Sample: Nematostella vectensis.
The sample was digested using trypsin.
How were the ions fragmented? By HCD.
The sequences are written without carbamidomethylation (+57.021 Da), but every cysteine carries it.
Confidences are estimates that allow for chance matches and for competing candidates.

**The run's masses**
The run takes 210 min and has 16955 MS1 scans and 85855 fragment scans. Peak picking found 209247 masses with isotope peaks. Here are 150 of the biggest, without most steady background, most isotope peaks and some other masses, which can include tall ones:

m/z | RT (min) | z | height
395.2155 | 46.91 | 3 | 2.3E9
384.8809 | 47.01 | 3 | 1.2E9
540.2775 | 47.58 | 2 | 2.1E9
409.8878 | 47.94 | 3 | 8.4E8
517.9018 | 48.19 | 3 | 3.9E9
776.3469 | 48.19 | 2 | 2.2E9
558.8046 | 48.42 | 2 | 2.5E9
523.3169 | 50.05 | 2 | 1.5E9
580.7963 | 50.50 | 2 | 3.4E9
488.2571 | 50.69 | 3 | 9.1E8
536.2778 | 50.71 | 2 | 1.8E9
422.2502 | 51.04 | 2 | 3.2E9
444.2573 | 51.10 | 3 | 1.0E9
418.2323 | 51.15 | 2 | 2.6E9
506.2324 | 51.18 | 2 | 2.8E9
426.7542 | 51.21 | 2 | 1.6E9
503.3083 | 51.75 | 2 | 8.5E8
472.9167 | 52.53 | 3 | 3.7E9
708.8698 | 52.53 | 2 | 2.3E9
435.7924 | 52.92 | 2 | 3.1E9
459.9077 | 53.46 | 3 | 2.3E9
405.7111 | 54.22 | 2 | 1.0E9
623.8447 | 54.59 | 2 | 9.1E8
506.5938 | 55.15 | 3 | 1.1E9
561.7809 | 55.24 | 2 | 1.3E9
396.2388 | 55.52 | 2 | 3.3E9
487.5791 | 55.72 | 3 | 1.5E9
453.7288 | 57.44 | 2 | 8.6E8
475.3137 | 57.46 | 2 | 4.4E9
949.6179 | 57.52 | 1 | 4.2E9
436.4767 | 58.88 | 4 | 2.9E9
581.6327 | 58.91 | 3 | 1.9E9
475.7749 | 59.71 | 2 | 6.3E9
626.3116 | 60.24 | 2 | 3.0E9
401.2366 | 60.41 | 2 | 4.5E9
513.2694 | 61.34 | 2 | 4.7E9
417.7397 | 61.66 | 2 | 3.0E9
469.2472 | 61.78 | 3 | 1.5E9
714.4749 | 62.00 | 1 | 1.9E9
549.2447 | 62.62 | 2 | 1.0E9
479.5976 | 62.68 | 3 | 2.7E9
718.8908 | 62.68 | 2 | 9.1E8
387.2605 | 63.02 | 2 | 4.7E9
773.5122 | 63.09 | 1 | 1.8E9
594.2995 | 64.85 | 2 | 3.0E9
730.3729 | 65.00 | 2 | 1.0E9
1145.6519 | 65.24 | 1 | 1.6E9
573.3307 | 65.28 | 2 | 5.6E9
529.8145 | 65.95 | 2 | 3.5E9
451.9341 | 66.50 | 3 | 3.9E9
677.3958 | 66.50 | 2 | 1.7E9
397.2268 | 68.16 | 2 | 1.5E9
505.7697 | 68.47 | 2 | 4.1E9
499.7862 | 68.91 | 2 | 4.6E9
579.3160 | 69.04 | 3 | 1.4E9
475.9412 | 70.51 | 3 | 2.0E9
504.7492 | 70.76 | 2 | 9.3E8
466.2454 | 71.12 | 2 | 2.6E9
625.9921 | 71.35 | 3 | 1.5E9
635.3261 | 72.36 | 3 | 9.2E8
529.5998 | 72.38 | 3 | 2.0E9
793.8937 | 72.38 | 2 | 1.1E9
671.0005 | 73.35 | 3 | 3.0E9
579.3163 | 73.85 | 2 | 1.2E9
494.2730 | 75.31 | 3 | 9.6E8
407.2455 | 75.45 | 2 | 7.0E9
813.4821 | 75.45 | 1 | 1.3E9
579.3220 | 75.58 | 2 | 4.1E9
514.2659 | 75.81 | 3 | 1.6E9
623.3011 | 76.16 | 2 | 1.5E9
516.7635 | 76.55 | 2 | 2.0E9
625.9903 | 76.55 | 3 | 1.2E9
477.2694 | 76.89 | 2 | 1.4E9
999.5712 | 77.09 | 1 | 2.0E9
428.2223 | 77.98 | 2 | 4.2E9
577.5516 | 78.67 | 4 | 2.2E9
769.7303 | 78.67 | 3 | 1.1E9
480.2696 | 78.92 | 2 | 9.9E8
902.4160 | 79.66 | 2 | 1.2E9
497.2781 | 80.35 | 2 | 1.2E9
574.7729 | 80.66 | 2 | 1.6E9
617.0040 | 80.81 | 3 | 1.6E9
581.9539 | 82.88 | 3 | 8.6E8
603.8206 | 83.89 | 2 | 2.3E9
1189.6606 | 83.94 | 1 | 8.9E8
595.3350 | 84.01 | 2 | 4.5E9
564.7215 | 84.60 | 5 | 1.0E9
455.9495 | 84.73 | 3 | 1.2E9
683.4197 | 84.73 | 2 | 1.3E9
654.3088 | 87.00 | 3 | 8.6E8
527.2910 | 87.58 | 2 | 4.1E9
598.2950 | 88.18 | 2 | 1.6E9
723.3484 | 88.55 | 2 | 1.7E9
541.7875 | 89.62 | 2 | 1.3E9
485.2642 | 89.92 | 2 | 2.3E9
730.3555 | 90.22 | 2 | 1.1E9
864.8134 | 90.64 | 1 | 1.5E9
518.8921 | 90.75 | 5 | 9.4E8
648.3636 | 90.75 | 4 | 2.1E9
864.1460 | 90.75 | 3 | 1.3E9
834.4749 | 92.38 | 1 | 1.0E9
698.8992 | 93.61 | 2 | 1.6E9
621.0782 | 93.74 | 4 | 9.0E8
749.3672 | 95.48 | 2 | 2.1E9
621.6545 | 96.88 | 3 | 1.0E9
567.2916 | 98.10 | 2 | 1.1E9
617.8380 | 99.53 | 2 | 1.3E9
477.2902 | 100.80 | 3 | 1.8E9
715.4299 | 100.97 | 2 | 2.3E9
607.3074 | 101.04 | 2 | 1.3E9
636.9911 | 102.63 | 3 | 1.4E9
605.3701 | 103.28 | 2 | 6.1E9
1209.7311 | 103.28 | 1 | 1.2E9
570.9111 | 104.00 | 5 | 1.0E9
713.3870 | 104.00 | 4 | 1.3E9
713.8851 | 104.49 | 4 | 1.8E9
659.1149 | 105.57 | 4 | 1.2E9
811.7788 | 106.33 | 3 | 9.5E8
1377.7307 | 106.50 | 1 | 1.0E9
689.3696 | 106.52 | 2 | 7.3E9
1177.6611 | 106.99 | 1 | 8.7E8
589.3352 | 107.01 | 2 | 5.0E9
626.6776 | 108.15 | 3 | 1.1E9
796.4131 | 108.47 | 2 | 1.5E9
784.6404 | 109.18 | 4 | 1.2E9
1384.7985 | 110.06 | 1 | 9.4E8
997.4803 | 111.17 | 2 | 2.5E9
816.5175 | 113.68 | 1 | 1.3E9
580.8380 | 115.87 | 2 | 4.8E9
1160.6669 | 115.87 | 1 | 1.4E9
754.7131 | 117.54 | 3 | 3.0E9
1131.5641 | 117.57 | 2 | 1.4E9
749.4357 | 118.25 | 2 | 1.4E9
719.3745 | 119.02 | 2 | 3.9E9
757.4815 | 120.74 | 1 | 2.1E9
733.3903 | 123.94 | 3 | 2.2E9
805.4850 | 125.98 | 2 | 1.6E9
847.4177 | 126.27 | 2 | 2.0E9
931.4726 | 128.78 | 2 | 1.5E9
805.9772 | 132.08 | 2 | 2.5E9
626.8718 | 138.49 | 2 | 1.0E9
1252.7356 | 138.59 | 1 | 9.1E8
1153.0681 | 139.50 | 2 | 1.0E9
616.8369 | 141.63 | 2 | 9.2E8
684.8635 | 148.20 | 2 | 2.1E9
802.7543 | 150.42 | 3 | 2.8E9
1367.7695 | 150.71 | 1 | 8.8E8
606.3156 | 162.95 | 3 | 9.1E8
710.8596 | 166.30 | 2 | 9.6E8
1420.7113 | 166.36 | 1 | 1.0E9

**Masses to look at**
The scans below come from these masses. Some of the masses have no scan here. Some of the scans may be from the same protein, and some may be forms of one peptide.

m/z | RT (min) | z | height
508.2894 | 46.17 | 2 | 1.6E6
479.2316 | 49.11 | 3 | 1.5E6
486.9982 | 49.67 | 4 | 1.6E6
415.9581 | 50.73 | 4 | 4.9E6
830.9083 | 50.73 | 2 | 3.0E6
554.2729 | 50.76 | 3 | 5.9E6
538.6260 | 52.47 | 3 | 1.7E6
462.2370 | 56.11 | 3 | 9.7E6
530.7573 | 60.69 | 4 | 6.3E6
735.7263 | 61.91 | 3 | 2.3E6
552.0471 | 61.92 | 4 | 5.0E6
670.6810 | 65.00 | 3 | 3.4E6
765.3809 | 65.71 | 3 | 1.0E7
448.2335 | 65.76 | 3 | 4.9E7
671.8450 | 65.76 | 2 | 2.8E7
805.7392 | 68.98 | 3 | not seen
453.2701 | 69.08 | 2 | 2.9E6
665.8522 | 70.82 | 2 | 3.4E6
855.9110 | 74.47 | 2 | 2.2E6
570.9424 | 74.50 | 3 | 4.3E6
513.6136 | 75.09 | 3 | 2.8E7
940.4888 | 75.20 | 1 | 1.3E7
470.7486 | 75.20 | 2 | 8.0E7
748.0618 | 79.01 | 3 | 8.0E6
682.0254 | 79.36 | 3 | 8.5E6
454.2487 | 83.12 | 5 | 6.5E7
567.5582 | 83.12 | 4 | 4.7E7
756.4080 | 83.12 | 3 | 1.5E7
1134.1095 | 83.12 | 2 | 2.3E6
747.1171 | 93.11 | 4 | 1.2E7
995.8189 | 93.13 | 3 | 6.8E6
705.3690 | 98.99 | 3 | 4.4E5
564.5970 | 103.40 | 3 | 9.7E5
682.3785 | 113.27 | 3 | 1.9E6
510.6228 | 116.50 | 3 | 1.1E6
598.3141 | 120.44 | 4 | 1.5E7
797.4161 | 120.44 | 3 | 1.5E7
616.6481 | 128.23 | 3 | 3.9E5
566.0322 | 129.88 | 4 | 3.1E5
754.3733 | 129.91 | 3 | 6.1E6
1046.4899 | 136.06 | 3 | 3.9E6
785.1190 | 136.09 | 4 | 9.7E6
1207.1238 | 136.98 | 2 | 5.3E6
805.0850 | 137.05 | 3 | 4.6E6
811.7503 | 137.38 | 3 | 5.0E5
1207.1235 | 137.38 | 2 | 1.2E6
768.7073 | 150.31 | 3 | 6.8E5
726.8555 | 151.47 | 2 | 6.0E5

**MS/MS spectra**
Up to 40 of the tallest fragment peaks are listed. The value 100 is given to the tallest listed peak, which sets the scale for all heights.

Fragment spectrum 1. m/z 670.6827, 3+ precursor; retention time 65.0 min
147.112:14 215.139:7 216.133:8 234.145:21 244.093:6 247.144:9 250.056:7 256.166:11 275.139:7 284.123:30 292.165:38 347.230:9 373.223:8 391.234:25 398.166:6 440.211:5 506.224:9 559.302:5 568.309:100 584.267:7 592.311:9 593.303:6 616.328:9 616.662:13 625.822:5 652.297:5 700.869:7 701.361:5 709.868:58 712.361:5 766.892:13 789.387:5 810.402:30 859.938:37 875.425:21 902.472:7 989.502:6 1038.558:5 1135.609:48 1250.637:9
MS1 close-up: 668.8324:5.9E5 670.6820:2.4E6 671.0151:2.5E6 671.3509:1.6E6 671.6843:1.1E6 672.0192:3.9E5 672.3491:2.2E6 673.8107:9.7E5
Explained peaks: y1 147.112 | y2 234.145 | y3 347.230 | y9 1038.558 | y10 1135.609 | y10²⁺ 568.309 | y11 1250.637 | y11²⁺ 625.822 | y13²⁺ 709.868 | y14²⁺ 766.892 | y15²⁺ 810.402 | y16²⁺ 859.938 | y17³⁺ 616.328 | b2 292.165 | b3 391.234 | b5 592.311 | b8 875.425 | y2-H2O 216.133 | y4-NH3²⁺ 215.139 | y10-H2O²⁺ 559.302 | b2-NH3 275.139 | b3-H2O 373.223 | int FV 247.144 | int PAD 284.123 | int NPAD 398.166 | y17³⁺+i 616.662
Proposed peptide: YKVSNPADPSSDRFVLSK
Reliability: secure

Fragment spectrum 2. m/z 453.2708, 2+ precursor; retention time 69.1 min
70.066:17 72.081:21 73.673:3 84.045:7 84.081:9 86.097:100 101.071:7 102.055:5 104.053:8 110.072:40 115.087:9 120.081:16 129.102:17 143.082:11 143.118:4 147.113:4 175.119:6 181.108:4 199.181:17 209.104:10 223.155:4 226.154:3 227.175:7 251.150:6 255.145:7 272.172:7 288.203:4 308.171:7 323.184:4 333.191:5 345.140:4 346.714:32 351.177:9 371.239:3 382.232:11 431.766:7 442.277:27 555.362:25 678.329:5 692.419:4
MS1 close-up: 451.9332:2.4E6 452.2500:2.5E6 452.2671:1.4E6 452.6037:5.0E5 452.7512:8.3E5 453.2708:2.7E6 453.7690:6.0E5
Explained peaks: y1 175.119 | y2 272.172 | y3 371.239 | y4 442.277 | y5 555.362 | y6 692.419 | y6²⁺ 346.714 | y7²⁺ 382.232 | b1 143.082 | b3 351.177 | y2-NH3 255.145 | a1 115.087 | a3 323.184 | int AH-CO 181.108 | int AH 209.104 | int HL-CO 223.155 | int HL 251.150 | immonium P 70.066 | immonium V 72.081 | immonium L/I 86.097 | immonium H 110.072
Proposed peptide: (carb)-VAHLAVPR
Reliability: probable

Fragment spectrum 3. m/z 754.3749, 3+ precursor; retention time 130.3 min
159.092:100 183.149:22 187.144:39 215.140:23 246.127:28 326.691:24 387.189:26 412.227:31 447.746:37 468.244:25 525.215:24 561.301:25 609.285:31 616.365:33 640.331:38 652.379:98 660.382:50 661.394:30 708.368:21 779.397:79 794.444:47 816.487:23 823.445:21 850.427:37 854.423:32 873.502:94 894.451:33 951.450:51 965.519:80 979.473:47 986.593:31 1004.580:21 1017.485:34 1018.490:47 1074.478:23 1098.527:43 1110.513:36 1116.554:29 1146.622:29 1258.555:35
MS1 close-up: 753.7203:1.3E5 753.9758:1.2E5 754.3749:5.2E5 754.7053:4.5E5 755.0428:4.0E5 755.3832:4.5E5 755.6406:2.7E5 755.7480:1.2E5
Explained peaks: y5 609.285 | y7 779.397 | y8 850.427 | y9 979.473 | y10 1110.513 | b7 660.382 | b8 823.445 | b8²⁺ 412.227 | b9²⁺ 447.746 | b10 965.519 | immonium W 159.092
Proposed peptide: GHAAPILYAAWMEAGLFDEAK
Reliability: probable

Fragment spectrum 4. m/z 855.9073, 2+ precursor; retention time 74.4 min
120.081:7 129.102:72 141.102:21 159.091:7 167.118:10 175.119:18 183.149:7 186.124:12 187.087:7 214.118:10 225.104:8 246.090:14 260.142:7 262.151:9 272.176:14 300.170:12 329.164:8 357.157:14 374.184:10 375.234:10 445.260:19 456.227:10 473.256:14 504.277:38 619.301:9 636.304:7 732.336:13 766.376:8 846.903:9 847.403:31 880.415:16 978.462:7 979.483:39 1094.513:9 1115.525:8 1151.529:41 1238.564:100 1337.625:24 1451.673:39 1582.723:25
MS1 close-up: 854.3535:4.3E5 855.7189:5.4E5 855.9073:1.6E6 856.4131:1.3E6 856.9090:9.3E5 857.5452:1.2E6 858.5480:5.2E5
Explained peaks: y1 175.119 | y2 262.151 | y3 375.234 | y4 504.277 | y5 619.301 | y6 766.376 | y7 880.415 | y8 979.483 | y9 1094.513 | y10 1151.529 | y11 1238.564 | y12 1337.625 | y13 1451.673 | y14 1582.723 | b2 260.142 | b3 374.184 | b4 473.256 | b7 732.336 | b3-NH3 357.157 | b4-NH3 456.227 | a4 445.260 | precursor-H2O²⁺ 846.903 | precursor-NH3²⁺ 847.403 | int NV-CO 186.124 | int NV 214.118 | int MN 246.090 | immonium F 120.081
Proposed peptide: KMNVSGDVNFDELSR
Reliability: secure

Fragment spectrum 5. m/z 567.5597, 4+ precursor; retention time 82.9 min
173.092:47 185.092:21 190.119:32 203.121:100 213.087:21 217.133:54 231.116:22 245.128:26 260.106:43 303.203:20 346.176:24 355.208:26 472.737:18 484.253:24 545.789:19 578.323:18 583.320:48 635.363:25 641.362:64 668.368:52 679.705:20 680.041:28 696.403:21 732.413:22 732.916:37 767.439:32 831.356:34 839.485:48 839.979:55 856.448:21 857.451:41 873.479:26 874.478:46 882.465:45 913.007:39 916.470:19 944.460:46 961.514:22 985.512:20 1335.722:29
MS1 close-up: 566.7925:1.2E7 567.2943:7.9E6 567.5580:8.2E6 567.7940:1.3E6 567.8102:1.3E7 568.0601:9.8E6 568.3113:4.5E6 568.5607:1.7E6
Explained peaks: y3 355.208 | y4 484.253 | y5 583.320 | y6 696.403 | y7 767.439 | y8 882.465 | y12 1335.722 | y12²⁺ 668.368 | y13²⁺ 732.413 | y15²⁺ 839.485 | y16²⁺ 913.007 | y17³⁺ 641.362 | y18³⁺ 679.705 | b2 231.116 | a2 203.121 | int DP-CO 185.092 | int DP 213.087 | int PF-CO 217.133 | int PF 245.128 | int PFT 346.176 | y18³⁺+i 680.041 | y13²⁺+i 732.916 | y15²⁺+i 839.979
Proposed peptide: VMDPFTIKPLDKDAIVEHAK
Reliability: secure

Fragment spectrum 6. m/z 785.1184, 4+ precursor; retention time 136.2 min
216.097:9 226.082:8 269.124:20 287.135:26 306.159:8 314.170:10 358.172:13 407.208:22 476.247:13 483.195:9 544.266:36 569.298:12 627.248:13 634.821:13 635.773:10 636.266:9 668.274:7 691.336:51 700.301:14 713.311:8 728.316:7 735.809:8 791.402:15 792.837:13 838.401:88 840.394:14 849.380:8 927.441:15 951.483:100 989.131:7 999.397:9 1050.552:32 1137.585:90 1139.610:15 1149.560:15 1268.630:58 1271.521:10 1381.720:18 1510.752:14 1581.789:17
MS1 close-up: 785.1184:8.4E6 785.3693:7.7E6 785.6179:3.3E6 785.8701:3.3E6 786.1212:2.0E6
Explained peaks: y2 306.159 | y3 407.208 | y4 544.266 | y5 691.336 | y6 838.401 | y7 951.483 | y7²⁺ 476.247 | y8 1050.552 | y9 1137.585 | y9²⁺ 569.298 | y10 1268.630 | y10²⁺ 634.821 | y11 1381.720 | y12 1510.752 | y13 1581.789 | y13²⁺ 791.402 | y20²⁺ 1149.560 | y25³⁺ 927.441 | y27³⁺ 989.131 | b3 287.135 | b4 358.172 | b3-H2O 269.124 | int TN 216.097 | int IAE 314.170
Proposed peptide: ATNASNSGHPTSCASIAELMSVLFFHTMR
Reliability: secure

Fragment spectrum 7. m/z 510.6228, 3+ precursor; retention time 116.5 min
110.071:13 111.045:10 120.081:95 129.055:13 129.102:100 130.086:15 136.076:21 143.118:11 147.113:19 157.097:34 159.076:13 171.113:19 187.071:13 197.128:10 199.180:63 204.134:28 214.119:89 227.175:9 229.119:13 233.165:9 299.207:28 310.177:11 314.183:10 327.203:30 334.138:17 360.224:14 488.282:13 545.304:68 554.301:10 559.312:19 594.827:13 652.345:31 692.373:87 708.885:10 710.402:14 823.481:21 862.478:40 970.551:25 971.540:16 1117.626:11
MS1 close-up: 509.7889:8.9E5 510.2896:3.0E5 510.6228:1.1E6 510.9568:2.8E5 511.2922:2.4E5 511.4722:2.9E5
Explained peaks: y1 147.113 | y2 310.177 | y4 554.301 | y5 710.402 | y6 823.481 | y7 970.551 | y8 1117.626 | y8²⁺ 559.312 | y9²⁺ 594.827 | y10²⁺ 652.345 | y11²⁺ 708.885 | b2 227.175 | b11²⁺ 692.373 | y1-H2O 129.102 | y1-NH3 130.086 | a2 199.180 | int DA-CO 159.076 | int DA 187.071 | int LD 229.119 | int DAF 334.138 | immonium F 120.081 | immonium Y 136.076
Proposed peptide: LLDAFFIRPFYK
Reliability: secure

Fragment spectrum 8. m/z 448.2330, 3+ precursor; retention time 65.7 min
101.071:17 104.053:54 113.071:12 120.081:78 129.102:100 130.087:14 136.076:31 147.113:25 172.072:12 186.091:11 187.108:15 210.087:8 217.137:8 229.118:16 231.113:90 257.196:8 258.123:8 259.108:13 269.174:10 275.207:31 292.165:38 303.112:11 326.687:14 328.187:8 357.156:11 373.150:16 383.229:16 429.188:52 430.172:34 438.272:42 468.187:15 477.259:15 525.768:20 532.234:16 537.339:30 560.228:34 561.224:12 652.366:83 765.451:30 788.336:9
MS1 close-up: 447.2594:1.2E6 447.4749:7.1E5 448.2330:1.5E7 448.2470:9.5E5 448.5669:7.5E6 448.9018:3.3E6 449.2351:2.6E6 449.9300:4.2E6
Explained peaks: y1 147.113 | y2 275.207 | y3 438.272 | y4 537.339 | y4²⁺ 269.174 | y5 652.366 | y5²⁺ 326.687 | y6 765.451 | y6²⁺ 383.229 | y8²⁺ 477.259 | y1-H2O 129.102 | y1-NH3 130.087 | y2-H2O 257.196 | y9-NH3²⁺ 525.768 | b2-H2O 258.123 | b2-NH3 259.108 | b3-NH3 373.150 | b4-H2O 429.188 | b4-NH3 430.172 | b5-H2O 560.228 | b7-H2O 788.336 | a1 101.071 | int NG 172.072 | int ID 229.118 | int YK 292.165 | int NGM 303.112 | int IDV 328.187 | immonium M 104.053 | immonium F 120.081 | immonium Y 136.076
Proposed peptide: QFNGMIDVYKK
Reliability: secure

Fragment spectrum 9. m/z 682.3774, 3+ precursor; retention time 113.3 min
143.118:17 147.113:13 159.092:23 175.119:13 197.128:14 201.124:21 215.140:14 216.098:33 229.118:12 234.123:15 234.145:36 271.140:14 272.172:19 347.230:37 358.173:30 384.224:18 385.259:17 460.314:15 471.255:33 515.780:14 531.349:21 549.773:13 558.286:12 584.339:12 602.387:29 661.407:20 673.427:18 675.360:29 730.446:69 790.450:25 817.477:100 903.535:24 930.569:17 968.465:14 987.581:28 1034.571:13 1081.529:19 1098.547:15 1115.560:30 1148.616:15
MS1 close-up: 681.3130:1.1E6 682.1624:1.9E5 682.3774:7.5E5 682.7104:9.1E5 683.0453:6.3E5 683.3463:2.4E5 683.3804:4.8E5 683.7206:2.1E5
Explained peaks: y1 147.113 | y2 234.145 | y3 347.230 | y4 460.314 | y5 531.349 | y6 602.387 | y7 673.427 | y8 730.446 | y9 817.477 | y10 930.569 | y11 987.581 | b9 1115.560 | b9²⁺ 558.286 | b9-NH3 1098.547 | b9-NH3²⁺ 549.773 | int LS 201.124 | int SGA 216.098 | int VE 229.118 | int GAAA 271.140
Proposed peptide: (carb)-KLHFVENFGLSGAAAIISK
Reliability: favoured

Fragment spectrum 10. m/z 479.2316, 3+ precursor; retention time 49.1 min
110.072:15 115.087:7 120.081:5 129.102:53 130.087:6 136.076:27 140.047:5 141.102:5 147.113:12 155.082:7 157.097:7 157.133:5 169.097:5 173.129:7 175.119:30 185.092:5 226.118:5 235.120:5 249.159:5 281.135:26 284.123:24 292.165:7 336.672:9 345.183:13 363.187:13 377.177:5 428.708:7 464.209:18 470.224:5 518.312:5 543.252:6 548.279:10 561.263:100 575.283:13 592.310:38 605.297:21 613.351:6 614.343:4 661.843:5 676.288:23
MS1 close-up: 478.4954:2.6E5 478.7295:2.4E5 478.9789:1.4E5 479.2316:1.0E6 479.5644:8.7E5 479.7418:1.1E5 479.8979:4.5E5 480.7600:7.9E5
Against scan 1, the neutral mass is about 574.35 Da lighter. The peaks in common include that scan's b2 and b5. Shifted by that mass, divided by the ion's charge: scan 1's y9 to 464.209 (y4 here), y10 to 561.263 (y5 here), y10²⁺ to 281.135 (y5²⁺ here), y11 to 676.288 (y6 here).
Explained peaks: y1 175.119 | y3 377.177 | y4 464.209 | y5 561.263 | y5²⁺ 281.135 | y6 676.288 | b2 292.165 | b5 592.310 | b6²⁺ 345.183 | y5-H2O 543.252 | b5-NH3 575.283 | b6-NH3²⁺ 336.672 | int PA-CO 141.102 | int PS-CO 157.097 | int PA 169.097 | int PS 185.092 | int PAD 284.123 | immonium Y 136.076
Proposed peptide: YKVSNPADPSSDR
Reliability: secure

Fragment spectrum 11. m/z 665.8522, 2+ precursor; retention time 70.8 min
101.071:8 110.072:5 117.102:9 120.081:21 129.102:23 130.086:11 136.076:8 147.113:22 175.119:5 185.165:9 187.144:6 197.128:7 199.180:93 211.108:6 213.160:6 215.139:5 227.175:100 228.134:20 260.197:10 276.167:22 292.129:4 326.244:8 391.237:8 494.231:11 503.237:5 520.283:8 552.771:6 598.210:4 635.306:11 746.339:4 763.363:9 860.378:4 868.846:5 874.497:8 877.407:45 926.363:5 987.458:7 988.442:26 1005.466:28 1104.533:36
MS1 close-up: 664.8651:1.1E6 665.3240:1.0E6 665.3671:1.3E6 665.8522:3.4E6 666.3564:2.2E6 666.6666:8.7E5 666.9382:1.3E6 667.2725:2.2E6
Explained peaks: y1 147.113 | y2 260.197 | y3 391.237 | y4 520.283 | y5 635.306 | y6 763.363 | y7 877.407 | y8 1005.466 | y8²⁺ 503.237 | y9 1104.533 | y9²⁺ 552.771 | b2 227.175 | b3 326.244 | y1-H2O 129.102 | y1-NH3 130.086 | y6-NH3 746.339 | y7-NH3 860.378 | y8-H2O 987.458 | y8-NH3 988.442 | y8-H2O²⁺ 494.231 | a2 199.180 | int LV-CO 185.165 | int LV 213.160 | int VQ 228.134 | immonium Q 101.071
Proposed peptide: LLVQNQDEMLK
Reliability: secure

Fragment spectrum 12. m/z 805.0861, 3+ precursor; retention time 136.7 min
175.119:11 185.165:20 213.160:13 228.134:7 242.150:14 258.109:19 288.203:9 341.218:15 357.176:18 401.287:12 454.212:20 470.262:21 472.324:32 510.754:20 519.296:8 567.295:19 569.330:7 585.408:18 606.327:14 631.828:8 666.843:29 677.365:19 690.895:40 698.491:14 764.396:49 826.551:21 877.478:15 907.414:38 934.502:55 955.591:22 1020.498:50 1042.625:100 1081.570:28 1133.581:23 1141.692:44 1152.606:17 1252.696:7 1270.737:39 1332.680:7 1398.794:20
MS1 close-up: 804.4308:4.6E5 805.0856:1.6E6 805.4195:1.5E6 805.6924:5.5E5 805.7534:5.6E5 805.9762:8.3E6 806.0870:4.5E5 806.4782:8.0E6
Explained peaks: y4 519.296 | y5 606.327 | y6 677.365 | y7 764.396 | y8 877.478 | y9 934.502 | y10 1081.570 | y11 1152.606 | b9 907.414 | b10 1020.498 | b11 1133.581 | b13 1332.680 | y12-H2O²⁺ 631.828
Proposed peptide: IPESGPPNDLLQAFGISASCIVK
Reliability: secure
Probably mixed in: IVQEVSEQLIALLR/2 at m/z 805.98, with y1 175.119 | b2 213.160 | y2 288.203 | b3 341.218 | y3 401.287 | b4 470.262 | y4 472.324 | b5 569.330 | y5 585.408 | y6 698.491 | y7 826.551 | y8 955.591 | y9 1042.625 | y10 1141.692 | y11 1270.737 | y12 1398.794

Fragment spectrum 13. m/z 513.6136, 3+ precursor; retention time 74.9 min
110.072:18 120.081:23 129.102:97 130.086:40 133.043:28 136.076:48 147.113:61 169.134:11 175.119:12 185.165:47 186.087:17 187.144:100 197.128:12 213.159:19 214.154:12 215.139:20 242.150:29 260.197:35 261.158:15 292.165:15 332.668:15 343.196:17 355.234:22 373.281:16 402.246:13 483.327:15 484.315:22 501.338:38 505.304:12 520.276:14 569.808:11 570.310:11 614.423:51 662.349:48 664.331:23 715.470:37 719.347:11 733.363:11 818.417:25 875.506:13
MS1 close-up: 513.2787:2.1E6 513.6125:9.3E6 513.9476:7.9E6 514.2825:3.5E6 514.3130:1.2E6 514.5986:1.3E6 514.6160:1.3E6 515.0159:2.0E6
Explained peaks: y1 147.113 | y2 260.197 | y3 373.281 | y3²⁺ 187.144 | y4 501.338 | y5 614.423 | y6 715.470 | y7 875.506 | b2 292.165 | b6 664.331 | b6²⁺ 332.668 | y1-H2O 129.102 | y1-NH3 130.086 | y4-H2O 483.327 | y4-NH3 484.315 | int TI-H2O 197.128 | int IQ-CO 214.154 | int TI 215.139 | int IQ 242.150 | int TIQ 343.196 | int IQI 355.234 | immonium C(cam) 133.043 | immonium Y 136.076
Proposed peptide: YKGSIDCTIQILK
Reliability: secure

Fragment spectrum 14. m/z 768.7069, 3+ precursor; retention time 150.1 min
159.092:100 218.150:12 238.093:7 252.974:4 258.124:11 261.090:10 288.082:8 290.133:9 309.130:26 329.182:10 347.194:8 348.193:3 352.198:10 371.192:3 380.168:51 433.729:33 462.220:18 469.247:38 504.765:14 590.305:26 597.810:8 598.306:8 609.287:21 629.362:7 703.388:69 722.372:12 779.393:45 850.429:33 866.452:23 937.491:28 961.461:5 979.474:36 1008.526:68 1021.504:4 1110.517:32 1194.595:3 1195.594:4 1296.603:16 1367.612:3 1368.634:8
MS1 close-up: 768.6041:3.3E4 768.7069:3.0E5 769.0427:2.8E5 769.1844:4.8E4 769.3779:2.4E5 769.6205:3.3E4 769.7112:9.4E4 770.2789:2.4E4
Against scan 3, the neutral mass is about 43.00 Da heavier. Recurring here: scan 3's y5, y7, y8, y9 and y10. Moved by the same mass, divided by the ion's charge: scan 3's b7 to 703.388, b8 to 866.452, b8²⁺ to 433.729, b9²⁺ to 469.247, b10 to 1008.526.
Explained peaks: y2 218.150 | y3 347.194 | y4 462.220 | y5 609.287 | y6 722.372 | y7 779.393 | y8 850.429 | y9 979.474 | y10 1110.517 | y11 1296.603 | b2 238.093 | b3 309.130 | b4 380.168 | b6 590.305 | b7 703.388 | b7²⁺ 352.198 | b8 866.452 | b8²⁺ 433.729 | b9 937.491 | b9²⁺ 469.247 | b10 1008.526 | b10²⁺ 504.765 | b11 1194.595 | b11²⁺ 597.810 | y3-H2O 329.182 | y9-H2O 961.461 | int AW 258.124 | int ME 261.090 | int LYA 348.193 | int EAGL 371.192 | int PILYAA 629.362 | immonium W 159.092 | b11²⁺+i 598.306 | b11+i 1195.594
Proposed peptide: (carb)-GHAAPILYAAWMEAGLFDEAK
Reliability: favoured

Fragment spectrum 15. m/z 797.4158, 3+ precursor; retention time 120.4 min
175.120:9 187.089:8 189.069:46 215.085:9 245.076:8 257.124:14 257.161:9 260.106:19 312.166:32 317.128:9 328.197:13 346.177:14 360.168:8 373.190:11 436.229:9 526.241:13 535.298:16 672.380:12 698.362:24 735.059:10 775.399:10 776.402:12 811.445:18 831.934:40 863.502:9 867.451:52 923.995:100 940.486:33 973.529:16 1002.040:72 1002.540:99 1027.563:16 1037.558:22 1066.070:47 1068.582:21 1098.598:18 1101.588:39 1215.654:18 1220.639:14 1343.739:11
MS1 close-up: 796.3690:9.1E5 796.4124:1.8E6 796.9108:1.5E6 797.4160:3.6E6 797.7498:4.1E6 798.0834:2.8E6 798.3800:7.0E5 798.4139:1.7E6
Explained peaks: y1 175.120 | y3 436.229 | y4 535.298 | y5 698.362 | y6 811.445 | y7 940.486 | y8 1068.582 | y9 1215.654 | y10 1343.739 | y10²⁺ 672.380 | y13²⁺ 831.934 | y14²⁺ 867.451 | y15²⁺ 923.995 | y16²⁺ 973.529 | y17²⁺ 1002.040 | y18²⁺ 1037.558 | y19²⁺ 1066.070 | y20²⁺ 1101.588 | b2 189.069 | b3 260.106 | b4 317.128 | b7-H2O 526.241 | int AGAG 257.124 | y17²⁺+i 1002.540
Proposed peptide: GMAGAGVLAGFDKFKELYVNFR
Reliability: secure

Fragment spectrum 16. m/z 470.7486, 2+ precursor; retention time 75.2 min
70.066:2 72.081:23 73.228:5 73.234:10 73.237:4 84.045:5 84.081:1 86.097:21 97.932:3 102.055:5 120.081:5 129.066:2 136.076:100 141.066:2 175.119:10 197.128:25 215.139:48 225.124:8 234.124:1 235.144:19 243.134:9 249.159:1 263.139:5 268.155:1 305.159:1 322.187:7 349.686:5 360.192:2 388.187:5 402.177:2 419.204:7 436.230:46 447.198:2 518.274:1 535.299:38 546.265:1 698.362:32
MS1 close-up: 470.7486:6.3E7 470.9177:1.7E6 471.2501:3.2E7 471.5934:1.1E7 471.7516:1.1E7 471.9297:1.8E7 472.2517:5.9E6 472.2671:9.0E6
Against scan 15, the neutral mass is about 1449.74 Da lighter. Recurring here: that scan's y1, y3, y4 and y5.
Explained peaks: y1 175.119 | y2 322.187 | y3 436.230 | y4 535.299 | y4²⁺ 268.155 | y5 698.362 | y5²⁺ 349.686 | b2 243.134 | y2-NH3 305.159 | y3-NH3 419.204 | y4-NH3 518.274 | b2-H2O 225.124 | b3-H2O 388.187 | a1 102.055 | a2 215.139 | int YV-CO 235.144 | int YV 263.139 | immonium V 72.081 | immonium E-H2O 84.045 | immonium L/I 86.097 | immonium F 120.081 | immonium Y 136.076
Proposed peptide: ELYVNFR
Reliability: secure

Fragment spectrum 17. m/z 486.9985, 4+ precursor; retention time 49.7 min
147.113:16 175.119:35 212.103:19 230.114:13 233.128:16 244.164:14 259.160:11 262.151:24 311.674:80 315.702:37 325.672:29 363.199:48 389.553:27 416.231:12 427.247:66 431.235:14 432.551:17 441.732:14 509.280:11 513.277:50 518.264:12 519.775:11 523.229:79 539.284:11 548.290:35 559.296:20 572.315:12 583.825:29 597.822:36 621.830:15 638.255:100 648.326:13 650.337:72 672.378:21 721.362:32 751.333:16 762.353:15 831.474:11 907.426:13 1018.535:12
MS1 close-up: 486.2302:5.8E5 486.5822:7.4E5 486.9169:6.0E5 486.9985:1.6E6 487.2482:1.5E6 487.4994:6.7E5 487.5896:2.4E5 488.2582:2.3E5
Explained peaks: y1 175.119 | y2 262.151 | y3 363.199 | y4 523.229 | y5 638.255 | y6 751.333 | y8 907.426 | y9²⁺ 518.264 | y11²⁺ 648.326 | y11³⁺ 432.551 | b5 513.277 | b6 650.337 | b6²⁺ 325.672 | b9²⁺ 519.775 | b10²⁺ 548.290 | b11²⁺ 597.822 | b10-H2O²⁺ 539.284
Proposed peptide: AGRLDHPYKGVIDCTSR
Reliability: secure

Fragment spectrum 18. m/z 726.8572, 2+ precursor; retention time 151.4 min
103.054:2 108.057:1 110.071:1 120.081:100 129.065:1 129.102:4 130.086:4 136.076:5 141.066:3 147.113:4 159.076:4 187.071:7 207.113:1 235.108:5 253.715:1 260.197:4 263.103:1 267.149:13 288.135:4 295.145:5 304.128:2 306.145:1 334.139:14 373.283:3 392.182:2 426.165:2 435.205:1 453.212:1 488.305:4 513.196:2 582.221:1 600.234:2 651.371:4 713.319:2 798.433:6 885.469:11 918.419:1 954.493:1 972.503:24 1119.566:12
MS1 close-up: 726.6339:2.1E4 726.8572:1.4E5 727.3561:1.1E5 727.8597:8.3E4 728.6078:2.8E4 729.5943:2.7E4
Explained peaks: y1 147.113 | y2 260.197 | y3 373.283 | y4 488.305 | y5 651.371 | y6 798.433 | y7 885.469 | y8 972.503 | y9 1119.566 | b2 187.071 | b3 334.139 | y1-H2O 129.102 | y1-NH3 130.086 | y8-H2O 954.493 | a2 159.076 | a3 306.145 | int FS-CO 207.113 | int FS 235.108 | int DF 263.103 | int FF-CO 267.149 | int FF 295.145 | int YDL 392.182 | int FYD 426.165 | int SFYD 513.196 | immonium F 120.081 | immonium Y 136.076
Proposed peptide: ADFFSSFYDLLK
Reliability: secure

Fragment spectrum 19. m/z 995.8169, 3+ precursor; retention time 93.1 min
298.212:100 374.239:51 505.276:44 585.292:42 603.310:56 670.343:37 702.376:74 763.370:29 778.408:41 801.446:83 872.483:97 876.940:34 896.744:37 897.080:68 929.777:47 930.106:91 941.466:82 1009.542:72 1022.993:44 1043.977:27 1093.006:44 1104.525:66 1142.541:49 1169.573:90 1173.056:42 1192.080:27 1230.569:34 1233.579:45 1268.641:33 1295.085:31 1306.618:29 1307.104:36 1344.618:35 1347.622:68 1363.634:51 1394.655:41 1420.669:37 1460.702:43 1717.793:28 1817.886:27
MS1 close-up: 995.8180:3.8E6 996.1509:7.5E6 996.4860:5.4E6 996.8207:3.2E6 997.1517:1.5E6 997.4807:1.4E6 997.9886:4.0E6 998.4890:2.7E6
Explained peaks: y3 374.239 | y5 603.310 | y6 702.376 | y7 801.446 | y8 872.483 | y9 1009.542 | y9²⁺ 505.276 | y10 1169.573 | y10²⁺ 585.292 | y11 1268.641 | y12²⁺ 670.343 | y14²⁺ 763.370 | y17²⁺ 876.940 | y19²⁺ 1022.993 | y21²⁺ 1173.056 | y22²⁺ 1230.569 | y23²⁺ 1295.085 | y24²⁺ 1344.618 | y24³⁺ 896.744 | y25³⁺ 929.777 | b3 298.212 | b7 778.408 | b8 941.466 | b9 1104.525 | b10 1233.579 | b12 1347.622 | b13 1460.702 | b16 1717.793 | b20²⁺ 1093.006 | b21²⁺ 1142.541 | b22²⁺ 1192.080 | b24²⁺ 1306.618 | b25²⁺ 1363.634 | y24³⁺+i 897.080 | y25³⁺+i 930.106
Proposed peptide: VVVVEDHYYEGGIGEAVCHAVVNDNIK
Reliability: secure

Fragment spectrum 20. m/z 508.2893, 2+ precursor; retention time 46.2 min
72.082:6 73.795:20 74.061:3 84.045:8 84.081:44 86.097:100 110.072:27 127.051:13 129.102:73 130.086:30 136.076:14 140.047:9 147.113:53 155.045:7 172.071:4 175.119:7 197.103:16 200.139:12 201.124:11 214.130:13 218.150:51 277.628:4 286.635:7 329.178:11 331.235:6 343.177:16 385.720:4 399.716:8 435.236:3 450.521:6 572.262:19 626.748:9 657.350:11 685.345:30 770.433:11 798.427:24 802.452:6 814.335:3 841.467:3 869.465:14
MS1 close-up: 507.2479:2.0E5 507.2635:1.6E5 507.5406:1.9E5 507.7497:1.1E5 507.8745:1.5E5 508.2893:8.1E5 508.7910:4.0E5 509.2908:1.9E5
Explained peaks: y1 147.113 | y2 218.150 | y3 331.235 | y7 802.452 | b2 214.130 | b5 572.262 | b5²⁺ 286.635 | b6 685.345 | b6²⁺ 343.177 | b7 798.427 | b7²⁺ 399.716 | b8 869.465 | b8²⁺ 435.236 | y1-H2O 129.102 | y1-NH3 130.086 | y2-H2O 200.139 | y2-NH3 201.124 | b2-NH3 197.103 | b5-H2O²⁺ 277.628 | a6 657.350 | a7 770.433 | a8 841.467 | immonium T 74.061 | immonium K-NH3 84.081 | immonium L/I 86.097
Proposed peptide: GRPTCIIAK
Reliability: secure

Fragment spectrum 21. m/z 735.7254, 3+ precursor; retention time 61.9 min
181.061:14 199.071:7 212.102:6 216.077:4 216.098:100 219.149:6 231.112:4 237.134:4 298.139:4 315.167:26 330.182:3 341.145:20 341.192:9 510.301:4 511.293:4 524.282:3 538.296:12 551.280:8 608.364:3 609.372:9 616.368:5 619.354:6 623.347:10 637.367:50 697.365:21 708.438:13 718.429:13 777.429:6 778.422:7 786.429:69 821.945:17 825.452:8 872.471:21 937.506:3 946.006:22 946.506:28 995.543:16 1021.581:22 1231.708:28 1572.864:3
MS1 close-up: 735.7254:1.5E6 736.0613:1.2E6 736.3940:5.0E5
Explained peaks: y3 341.192 | y7 697.365 | y8 825.452 | y10 1021.581 | y10²⁺ 511.293 | y12 1231.708 | y12²⁺ 616.368 | y15²⁺ 786.429 | y16²⁺ 821.945 | y17²⁺ 872.471 | y18²⁺ 946.006 | y19²⁺ 995.543 | b2 216.098 | b3 315.167 | y15-H2O²⁺ 777.429 | y18-NH3²⁺ 937.506 | b2-NH3 199.071 | b3-NH3 298.139 | int PN 212.102 | int PNE 341.145 | int PNEPL 551.280 | y18²⁺+i 946.506
Proposed peptide: SQVFTAPNEPLPVKPSTAHGK
Reliability: secure

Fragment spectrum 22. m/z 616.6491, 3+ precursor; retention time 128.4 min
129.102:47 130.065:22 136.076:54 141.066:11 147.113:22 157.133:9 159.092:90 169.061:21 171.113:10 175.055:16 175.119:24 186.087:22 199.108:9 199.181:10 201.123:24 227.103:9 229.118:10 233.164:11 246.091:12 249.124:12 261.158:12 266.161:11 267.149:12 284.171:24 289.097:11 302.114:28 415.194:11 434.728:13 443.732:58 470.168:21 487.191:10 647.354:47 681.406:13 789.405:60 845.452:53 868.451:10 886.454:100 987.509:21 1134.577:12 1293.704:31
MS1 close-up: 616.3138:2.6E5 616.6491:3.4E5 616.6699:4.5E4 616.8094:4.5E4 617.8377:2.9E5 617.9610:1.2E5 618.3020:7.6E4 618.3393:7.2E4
Explained peaks: y1 147.113 | y2 284.171 | y6 789.405 | y7 886.454 | y7²⁺ 443.732 | y8 987.509 | y9 1134.577 | b2 186.087 | b4 487.191 | y1-H2O 129.102 | y2-H2O 266.161 | y2-NH3 267.149 | b2-NH3 169.061 | b4-NH3 470.168 | int TP-CO 171.113 | int TP 199.108 | int DI-CO 201.123 | int DI 229.118 | int LF-CO 233.164 | int FT 249.124 | int LF 261.158 | int WD 302.114 | int WDI 415.194 | immonium W 159.092
Proposed peptide: ANWDILFTPPNFFHK via the M+1 peak
Reliability: secure

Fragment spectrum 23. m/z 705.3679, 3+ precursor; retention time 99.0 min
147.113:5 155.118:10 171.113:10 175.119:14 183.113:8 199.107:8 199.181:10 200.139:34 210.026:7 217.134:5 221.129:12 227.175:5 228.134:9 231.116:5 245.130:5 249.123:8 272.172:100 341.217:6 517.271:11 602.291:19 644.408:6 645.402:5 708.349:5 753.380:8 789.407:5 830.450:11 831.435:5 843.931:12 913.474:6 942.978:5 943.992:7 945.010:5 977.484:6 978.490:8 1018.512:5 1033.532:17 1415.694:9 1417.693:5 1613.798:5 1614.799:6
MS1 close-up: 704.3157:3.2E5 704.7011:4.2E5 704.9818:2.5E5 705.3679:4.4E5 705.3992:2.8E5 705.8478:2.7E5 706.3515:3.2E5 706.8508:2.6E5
Explained peaks: y1 175.119 | y2 272.172 | y8 1018.512 | y14²⁺ 843.931 | y16²⁺ 942.978 | b2 228.134 | a2 200.139 | int LG 171.113 | int PT 199.107
Proposed peptide: NIPTPSENKLGFQIWDPR via the M+2 peak
Reliability: probable

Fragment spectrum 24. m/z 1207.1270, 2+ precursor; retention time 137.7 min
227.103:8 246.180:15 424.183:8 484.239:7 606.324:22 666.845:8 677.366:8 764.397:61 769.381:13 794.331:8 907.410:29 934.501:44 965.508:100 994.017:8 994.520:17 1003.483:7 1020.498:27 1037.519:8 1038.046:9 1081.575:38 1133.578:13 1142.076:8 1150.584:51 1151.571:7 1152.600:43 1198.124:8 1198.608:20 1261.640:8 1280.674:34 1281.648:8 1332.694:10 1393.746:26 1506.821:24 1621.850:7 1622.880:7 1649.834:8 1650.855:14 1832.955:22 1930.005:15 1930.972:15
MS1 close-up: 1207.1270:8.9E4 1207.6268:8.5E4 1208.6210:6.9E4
Same neutral mass as scan 12, in a different charge state. The peaks in common include scan 12's b11, b13, y5, y6, y7, y9, y10 and y11.
Explained peaks: y2 246.180 | y5 606.324 | y6 677.366 | y7 764.397 | y9 934.501 | y10 1081.575 | y11 1152.600 | y12 1280.674 | y13 1393.746 | y14 1506.821 | y15 1621.850 | y17 1832.955 | y18 1930.005 | y18²⁺ 965.508 | y19²⁺ 994.017 | y20²⁺ 1037.519 | y22²⁺ 1150.584 | b5 484.239 | b9 907.410 | b10 1020.498 | b11 1133.578 | b12 1261.640 | b13 1332.694 | b16 1649.834 | y22-NH3²⁺ 1142.076 | b10-NH3 1003.483 | precursor-H2O²⁺ 1198.124 | precursor-NH3²⁺ 1198.608 | int PE 227.103 | int PPND 424.183 | y19²⁺+i 994.520
Proposed peptide: IPESGPPNDLLQAFGISASCIVK
Reliability: secure

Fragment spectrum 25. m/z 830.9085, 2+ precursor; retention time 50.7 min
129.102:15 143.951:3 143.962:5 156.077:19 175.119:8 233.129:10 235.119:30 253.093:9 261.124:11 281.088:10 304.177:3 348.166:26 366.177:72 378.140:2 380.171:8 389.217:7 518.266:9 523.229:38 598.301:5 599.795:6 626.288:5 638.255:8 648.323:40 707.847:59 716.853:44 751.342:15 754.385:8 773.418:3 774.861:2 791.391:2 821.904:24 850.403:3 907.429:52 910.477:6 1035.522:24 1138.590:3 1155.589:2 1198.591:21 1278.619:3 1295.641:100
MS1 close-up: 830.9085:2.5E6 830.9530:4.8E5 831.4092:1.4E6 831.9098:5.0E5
Against scan 17, the neutral mass is about 284.16 Da lighter. The peaks in common include that scan's y1, y4, y5, y6, y8, y9²⁺ and y11²⁺. Moved by the same mass: that scan's b6 to 366.177 (b3 here).
Explained peaks: y1 175.119 | y4 523.229 | y5 638.255 | y6 751.342 | y7 850.403 | y8 907.429 | y9 1035.522 | y9²⁺ 518.266 | y10 1198.591 | y10²⁺ 599.795 | y11 1295.641 | y11²⁺ 648.323 | y12²⁺ 716.853 | b3 366.177 | b5 626.288 | b6 754.385 | b8 910.477 | b10 1138.590 | y11-NH3 1278.619 | y12-H2O²⁺ 707.847 | b3-H2O 348.166 | a5 598.301 | precursor-H2O²⁺ 821.904 | int PY-CO 233.129 | int HP 235.119 | int DH 253.093 | int PY 261.124 | int PYK 389.217
Proposed peptide: LDHPYKGVIDCTSR
Reliability: secure

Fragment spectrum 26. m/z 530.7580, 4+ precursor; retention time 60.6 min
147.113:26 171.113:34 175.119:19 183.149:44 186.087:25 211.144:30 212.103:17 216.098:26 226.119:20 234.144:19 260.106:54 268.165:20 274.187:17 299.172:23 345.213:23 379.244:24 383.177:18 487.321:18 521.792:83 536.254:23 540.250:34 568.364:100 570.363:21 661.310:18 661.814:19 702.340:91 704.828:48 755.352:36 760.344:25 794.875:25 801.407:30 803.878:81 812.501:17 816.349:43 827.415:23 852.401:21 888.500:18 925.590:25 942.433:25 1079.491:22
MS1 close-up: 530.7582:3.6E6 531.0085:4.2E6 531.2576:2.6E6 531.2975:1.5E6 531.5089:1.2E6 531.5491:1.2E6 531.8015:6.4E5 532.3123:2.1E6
Explained peaks: y1 147.113 | y7 942.433 | y8 1079.491 | y8²⁺ 540.250 | y10²⁺ 661.310 | y11²⁺ 704.828 | y12²⁺ 755.352 | y13²⁺ 803.878 | y13³⁺ 536.254 | b2 171.113 | b3 299.172 | y13-H2O²⁺ 794.875 | y10²⁺+i 661.814
Proposed peptide: LGQSQPTSLEHDMETYRK
Reliability: secure

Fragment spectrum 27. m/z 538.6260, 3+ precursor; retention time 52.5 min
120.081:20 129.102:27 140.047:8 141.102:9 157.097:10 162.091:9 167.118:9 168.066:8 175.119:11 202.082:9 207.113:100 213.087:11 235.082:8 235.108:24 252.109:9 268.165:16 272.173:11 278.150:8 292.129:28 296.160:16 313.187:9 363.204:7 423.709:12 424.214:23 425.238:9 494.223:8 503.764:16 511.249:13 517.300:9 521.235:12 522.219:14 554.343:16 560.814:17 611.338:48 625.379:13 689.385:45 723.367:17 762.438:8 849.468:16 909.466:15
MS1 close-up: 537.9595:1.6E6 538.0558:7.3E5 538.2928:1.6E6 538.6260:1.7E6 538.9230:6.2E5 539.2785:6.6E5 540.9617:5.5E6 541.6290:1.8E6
Explained peaks: y1 175.119 | y2 272.173 | y5 554.343 | y6 625.379 | y7 762.438 | y8 849.468 | y8²⁺ 425.238 | y10²⁺ 517.300 | y11²⁺ 560.814 | y12²⁺ 611.338 | y14²⁺ 689.385 | b2 235.108 | b3 292.129 | a2 207.113 | int GV-CO 129.102 | int GV 157.097 | immonium F 120.081
Proposed peptide: SFGVTSAISHAGPKPR via the M+2 peak
Reliability: secure

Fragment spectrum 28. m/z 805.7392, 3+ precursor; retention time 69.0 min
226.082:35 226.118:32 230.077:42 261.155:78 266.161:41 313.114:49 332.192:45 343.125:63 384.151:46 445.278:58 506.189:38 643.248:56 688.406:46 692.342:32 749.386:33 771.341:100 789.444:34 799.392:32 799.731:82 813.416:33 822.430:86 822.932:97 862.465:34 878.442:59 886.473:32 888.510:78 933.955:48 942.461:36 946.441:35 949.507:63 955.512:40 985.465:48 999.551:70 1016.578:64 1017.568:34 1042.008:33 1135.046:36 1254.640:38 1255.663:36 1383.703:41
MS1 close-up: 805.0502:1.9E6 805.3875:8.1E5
Explained peaks: y2 261.155 | y3 332.192 | y4 445.278 | y6 688.406 | y8 888.510 | y9 1016.578 | y15²⁺ 822.430 | y16²⁺ 886.473 | b2 230.077 | b20²⁺ 1135.046 | y9-NH3 999.551 | y15-H2O²⁺ 813.416 | precursor-H2O³⁺ 799.731 | y15²⁺+i 822.932
Proposed peptide: (carb)-ADNYHKPDQSTVQSLKDIANK
Reliability: favoured

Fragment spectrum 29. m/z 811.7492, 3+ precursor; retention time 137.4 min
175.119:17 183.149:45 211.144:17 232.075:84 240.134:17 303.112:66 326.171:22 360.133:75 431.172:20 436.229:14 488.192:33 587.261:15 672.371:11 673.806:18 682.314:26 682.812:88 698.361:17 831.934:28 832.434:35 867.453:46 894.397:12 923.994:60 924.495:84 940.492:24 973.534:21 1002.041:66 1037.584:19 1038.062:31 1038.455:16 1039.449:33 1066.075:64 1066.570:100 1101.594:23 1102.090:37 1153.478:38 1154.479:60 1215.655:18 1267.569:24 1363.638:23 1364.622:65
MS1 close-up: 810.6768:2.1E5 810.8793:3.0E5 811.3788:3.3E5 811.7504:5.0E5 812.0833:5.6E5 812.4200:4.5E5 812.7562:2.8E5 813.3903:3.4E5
Relative to scan 15, the neutral mass is about 43.00 Da heavier. The peaks in common include scan 15's y10²⁺, y13²⁺, y14²⁺, y15²⁺, y16²⁺, y17²⁺, y19²⁺ and y20²⁺. Moved by the same mass: that scan's b2 to 232.075, b3 to 303.112, b4 to 360.133.
Explained peaks: y1 175.119 | y3 436.229 | y5 698.361 | y7 940.492 | y9 1215.655 | y10²⁺ 672.371 | y13²⁺ 831.934 | y14²⁺ 867.453 | y15²⁺ 923.994 | y16²⁺ 973.534 | y17²⁺ 1002.041 | y19²⁺ 1066.075 | y20²⁺ 1101.594 | b2 232.075 | b3 303.112 | b4 360.133 | b5 431.172 | b6 488.192 | b7 587.261 | y13²⁺+i 832.434 | y15²⁺+i 924.495 | y19²⁺+i 1066.570 | y20²⁺+i 1102.090
Proposed peptide: (carb)-GMAGAGVLAGFDKFKELYVNFR
Reliability: probable

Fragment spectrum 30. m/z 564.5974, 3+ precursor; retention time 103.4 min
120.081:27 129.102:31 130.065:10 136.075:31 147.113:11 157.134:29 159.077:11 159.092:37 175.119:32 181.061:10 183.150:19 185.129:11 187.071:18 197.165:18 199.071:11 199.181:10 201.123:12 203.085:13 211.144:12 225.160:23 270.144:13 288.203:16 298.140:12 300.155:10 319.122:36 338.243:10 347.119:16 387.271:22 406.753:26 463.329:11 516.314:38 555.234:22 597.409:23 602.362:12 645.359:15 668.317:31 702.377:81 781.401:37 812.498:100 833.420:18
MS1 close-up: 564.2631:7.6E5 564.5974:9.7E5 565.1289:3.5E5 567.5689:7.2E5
Explained peaks: y1 175.119 | y2 288.203 | y3 387.271 | y4 516.314 | y5 645.359 | y6 702.377 | y7 833.420 | b2 185.129 | a2 157.134 | immonium W 159.092
Proposed peptide: AIWGDGEEMGEEVLR via the M+1 peak
Reliability: secure

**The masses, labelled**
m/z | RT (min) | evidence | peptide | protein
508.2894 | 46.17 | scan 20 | GRPTCIIAK | transketolase (A7RT86)
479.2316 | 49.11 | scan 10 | YKVSNPADPSSDR | transketolase (A7RT86)
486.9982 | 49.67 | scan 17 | AGRLDHPYKGVIDCTSR | ADP/ATP translocase (A7RN38)
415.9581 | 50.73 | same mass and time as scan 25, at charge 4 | LDHPYKGVIDCTSR | ADP/ATP translocase (A7RN38)
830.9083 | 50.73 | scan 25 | LDHPYKGVIDCTSR | ADP/ATP translocase (A7RN38)
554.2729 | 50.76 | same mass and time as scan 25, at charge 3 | LDHPYKGVIDCTSR | ADP/ATP translocase (A7RN38)
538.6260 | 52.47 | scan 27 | SFGVTSAISHAGPKPR via the M+2 peak | Poly(A) polymerase (A7RJ31)
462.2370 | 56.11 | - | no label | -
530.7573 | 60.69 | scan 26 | LGQSQPTSLEHDMETYRK | transketolase (A7RT86)
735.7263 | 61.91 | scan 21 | SQVFTAPNEPLPVKPSTAHGK | Microtubule-associated protein Jupiter (A7SLR0)
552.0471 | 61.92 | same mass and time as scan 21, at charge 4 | SQVFTAPNEPLPVKPSTAHGK | Microtubule-associated protein Jupiter (A7SLR0)
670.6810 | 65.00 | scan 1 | YKVSNPADPSSDRFVLSK | transketolase (A7RT86)
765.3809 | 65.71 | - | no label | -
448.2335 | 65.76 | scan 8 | QFNGMIDVYKK | ADP/ATP translocase (A7RN38)
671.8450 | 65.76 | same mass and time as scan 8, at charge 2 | QFNGMIDVYKK | ADP/ATP translocase (A7RN38)
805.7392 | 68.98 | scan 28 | (carb)-ADNYHKPDQSTVQSLKDIANK (uncertain) | transketolase (A7RT86), if the peptide is right
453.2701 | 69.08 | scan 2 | (carb)-VAHLAVPR | transketolase (A7RT86)
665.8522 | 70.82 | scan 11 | LLVQNQDEMLK | ADP/ATP translocase (A7RN38)
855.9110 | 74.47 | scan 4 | KMNVSGDVNFDELSR | AAA+ ATPase domain-containing protein (A7SFP4)
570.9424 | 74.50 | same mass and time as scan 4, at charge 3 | KMNVSGDVNFDELSR | AAA+ ATPase domain-containing protein (A7SFP4)
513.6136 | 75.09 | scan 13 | YKGSIDCTIQILK | ADP/ATP translocase (A7RN38)
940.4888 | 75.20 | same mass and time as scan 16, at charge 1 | ELYVNFR | ADP/ATP translocase (A7RN38)
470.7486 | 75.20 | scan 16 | ELYVNFR | ADP/ATP translocase (A7RN38)
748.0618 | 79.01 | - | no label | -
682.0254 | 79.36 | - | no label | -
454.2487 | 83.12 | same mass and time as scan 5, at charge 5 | VMDPFTIKPLDKDAIVEHAK | transketolase (A7RT86)
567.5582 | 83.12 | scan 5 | VMDPFTIKPLDKDAIVEHAK | transketolase (A7RT86)
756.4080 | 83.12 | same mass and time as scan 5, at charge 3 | VMDPFTIKPLDKDAIVEHAK | transketolase (A7RT86)
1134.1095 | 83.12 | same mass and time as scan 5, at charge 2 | VMDPFTIKPLDKDAIVEHAK | transketolase (A7RT86)
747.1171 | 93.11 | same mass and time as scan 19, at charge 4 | VVVVEDHYYEGGIGEAVCHAVVNDNIK | transketolase (A7RT86)
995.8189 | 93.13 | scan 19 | VVVVEDHYYEGGIGEAVCHAVVNDNIK | transketolase (A7RT86)
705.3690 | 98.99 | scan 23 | NIPTPSENKLGFQIWDPR via the M+2 peak | Poly(A) polymerase (A7RJ31)
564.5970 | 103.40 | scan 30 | AIWGDGEEMGEEVLR via the M+1 peak | AAA+ ATPase domain-containing protein (A7SFP4)
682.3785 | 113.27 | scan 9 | (carb)-KLHFVENFGLSGAAAIISK (uncertain) | ADP/ATP translocase (A7RN38), if the peptide is right
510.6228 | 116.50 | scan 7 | LLDAFFIRPFYK | HECT-type E3 ubiquitin transferase (A7RR93)
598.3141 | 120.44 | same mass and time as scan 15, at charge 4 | GMAGAGVLAGFDKFKELYVNFR | ADP/ATP translocase (A7RN38)
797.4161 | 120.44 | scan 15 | GMAGAGVLAGFDKFKELYVNFR | ADP/ATP translocase (A7RN38)
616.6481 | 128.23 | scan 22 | ANWDILFTPPNFFHK via the M+1 peak | Poly(A) polymerase (A7RJ31)
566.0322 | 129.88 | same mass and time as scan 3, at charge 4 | GHAAPILYAAWMEAGLFDEAK | transketolase (A7RT86)
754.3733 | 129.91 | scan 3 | GHAAPILYAAWMEAGLFDEAK | transketolase (A7RT86)
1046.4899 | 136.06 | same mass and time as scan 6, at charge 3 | ATNASNSGHPTSCASIAELMSVLFFHTMR | transketolase (A7RT86)
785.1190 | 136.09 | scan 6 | ATNASNSGHPTSCASIAELMSVLFFHTMR | transketolase (A7RT86)
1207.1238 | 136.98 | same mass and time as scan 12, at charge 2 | IPESGPPNDLLQAFGISASCIVK | transketolase (A7RT86)
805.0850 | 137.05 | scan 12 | IPESGPPNDLLQAFGISASCIVK | transketolase (A7RT86)
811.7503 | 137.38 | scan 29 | (carb)-GMAGAGVLAGFDKFKELYVNFR | ADP/ATP translocase (A7RN38)
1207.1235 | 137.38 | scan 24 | IPESGPPNDLLQAFGISASCIVK | transketolase (A7RT86)
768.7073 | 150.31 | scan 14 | (carb)-GHAAPILYAAWMEAGLFDEAK (uncertain) | transketolase (A7RT86), if the peptide is right
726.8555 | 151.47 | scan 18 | ADFFSSFYDLLK | Poly(A) polymerase (A7RJ31)

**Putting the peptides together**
- Scans 1, 2, 3, 5, 6, 10, 12, 19, 20, 24 and 26: 10 peptides of transketolase (NEMVEDRAFT_v1g162417, A7RT86). These scans cover residues 30-97, 188-205, 237-245, 535-554 and 560-617 of its 624 residues. Scans 14 and 28 may belong here too.
- Scans 4 and 30: 2 peptides of AAA+ ATPase domain-containing protein (NEMVEDRAFT_v1g244951, A7SFP4). These scans cover residues 9-23 and 361-375 of its 428 residues.
- Scans 8, 11, 13, 15, 16, 17, 25 and 29: 7 peptides of ADP/ATP translocase (NEMVEDRAFT_v1g239511, A7RN38). These scans cover residues 35-62, 155-165, 249-261 and 279-300 of its 304 residues. Scan 9 may belong here too.
- Scans 18, 22, 23 and 27: 4 peptides of Poly(A) polymerase (NEMVEDRAFT_v1g178614, A7RJ31). These scans cover residues 15-30, 123-134, 285-302 and 355-369 of its 486 residues.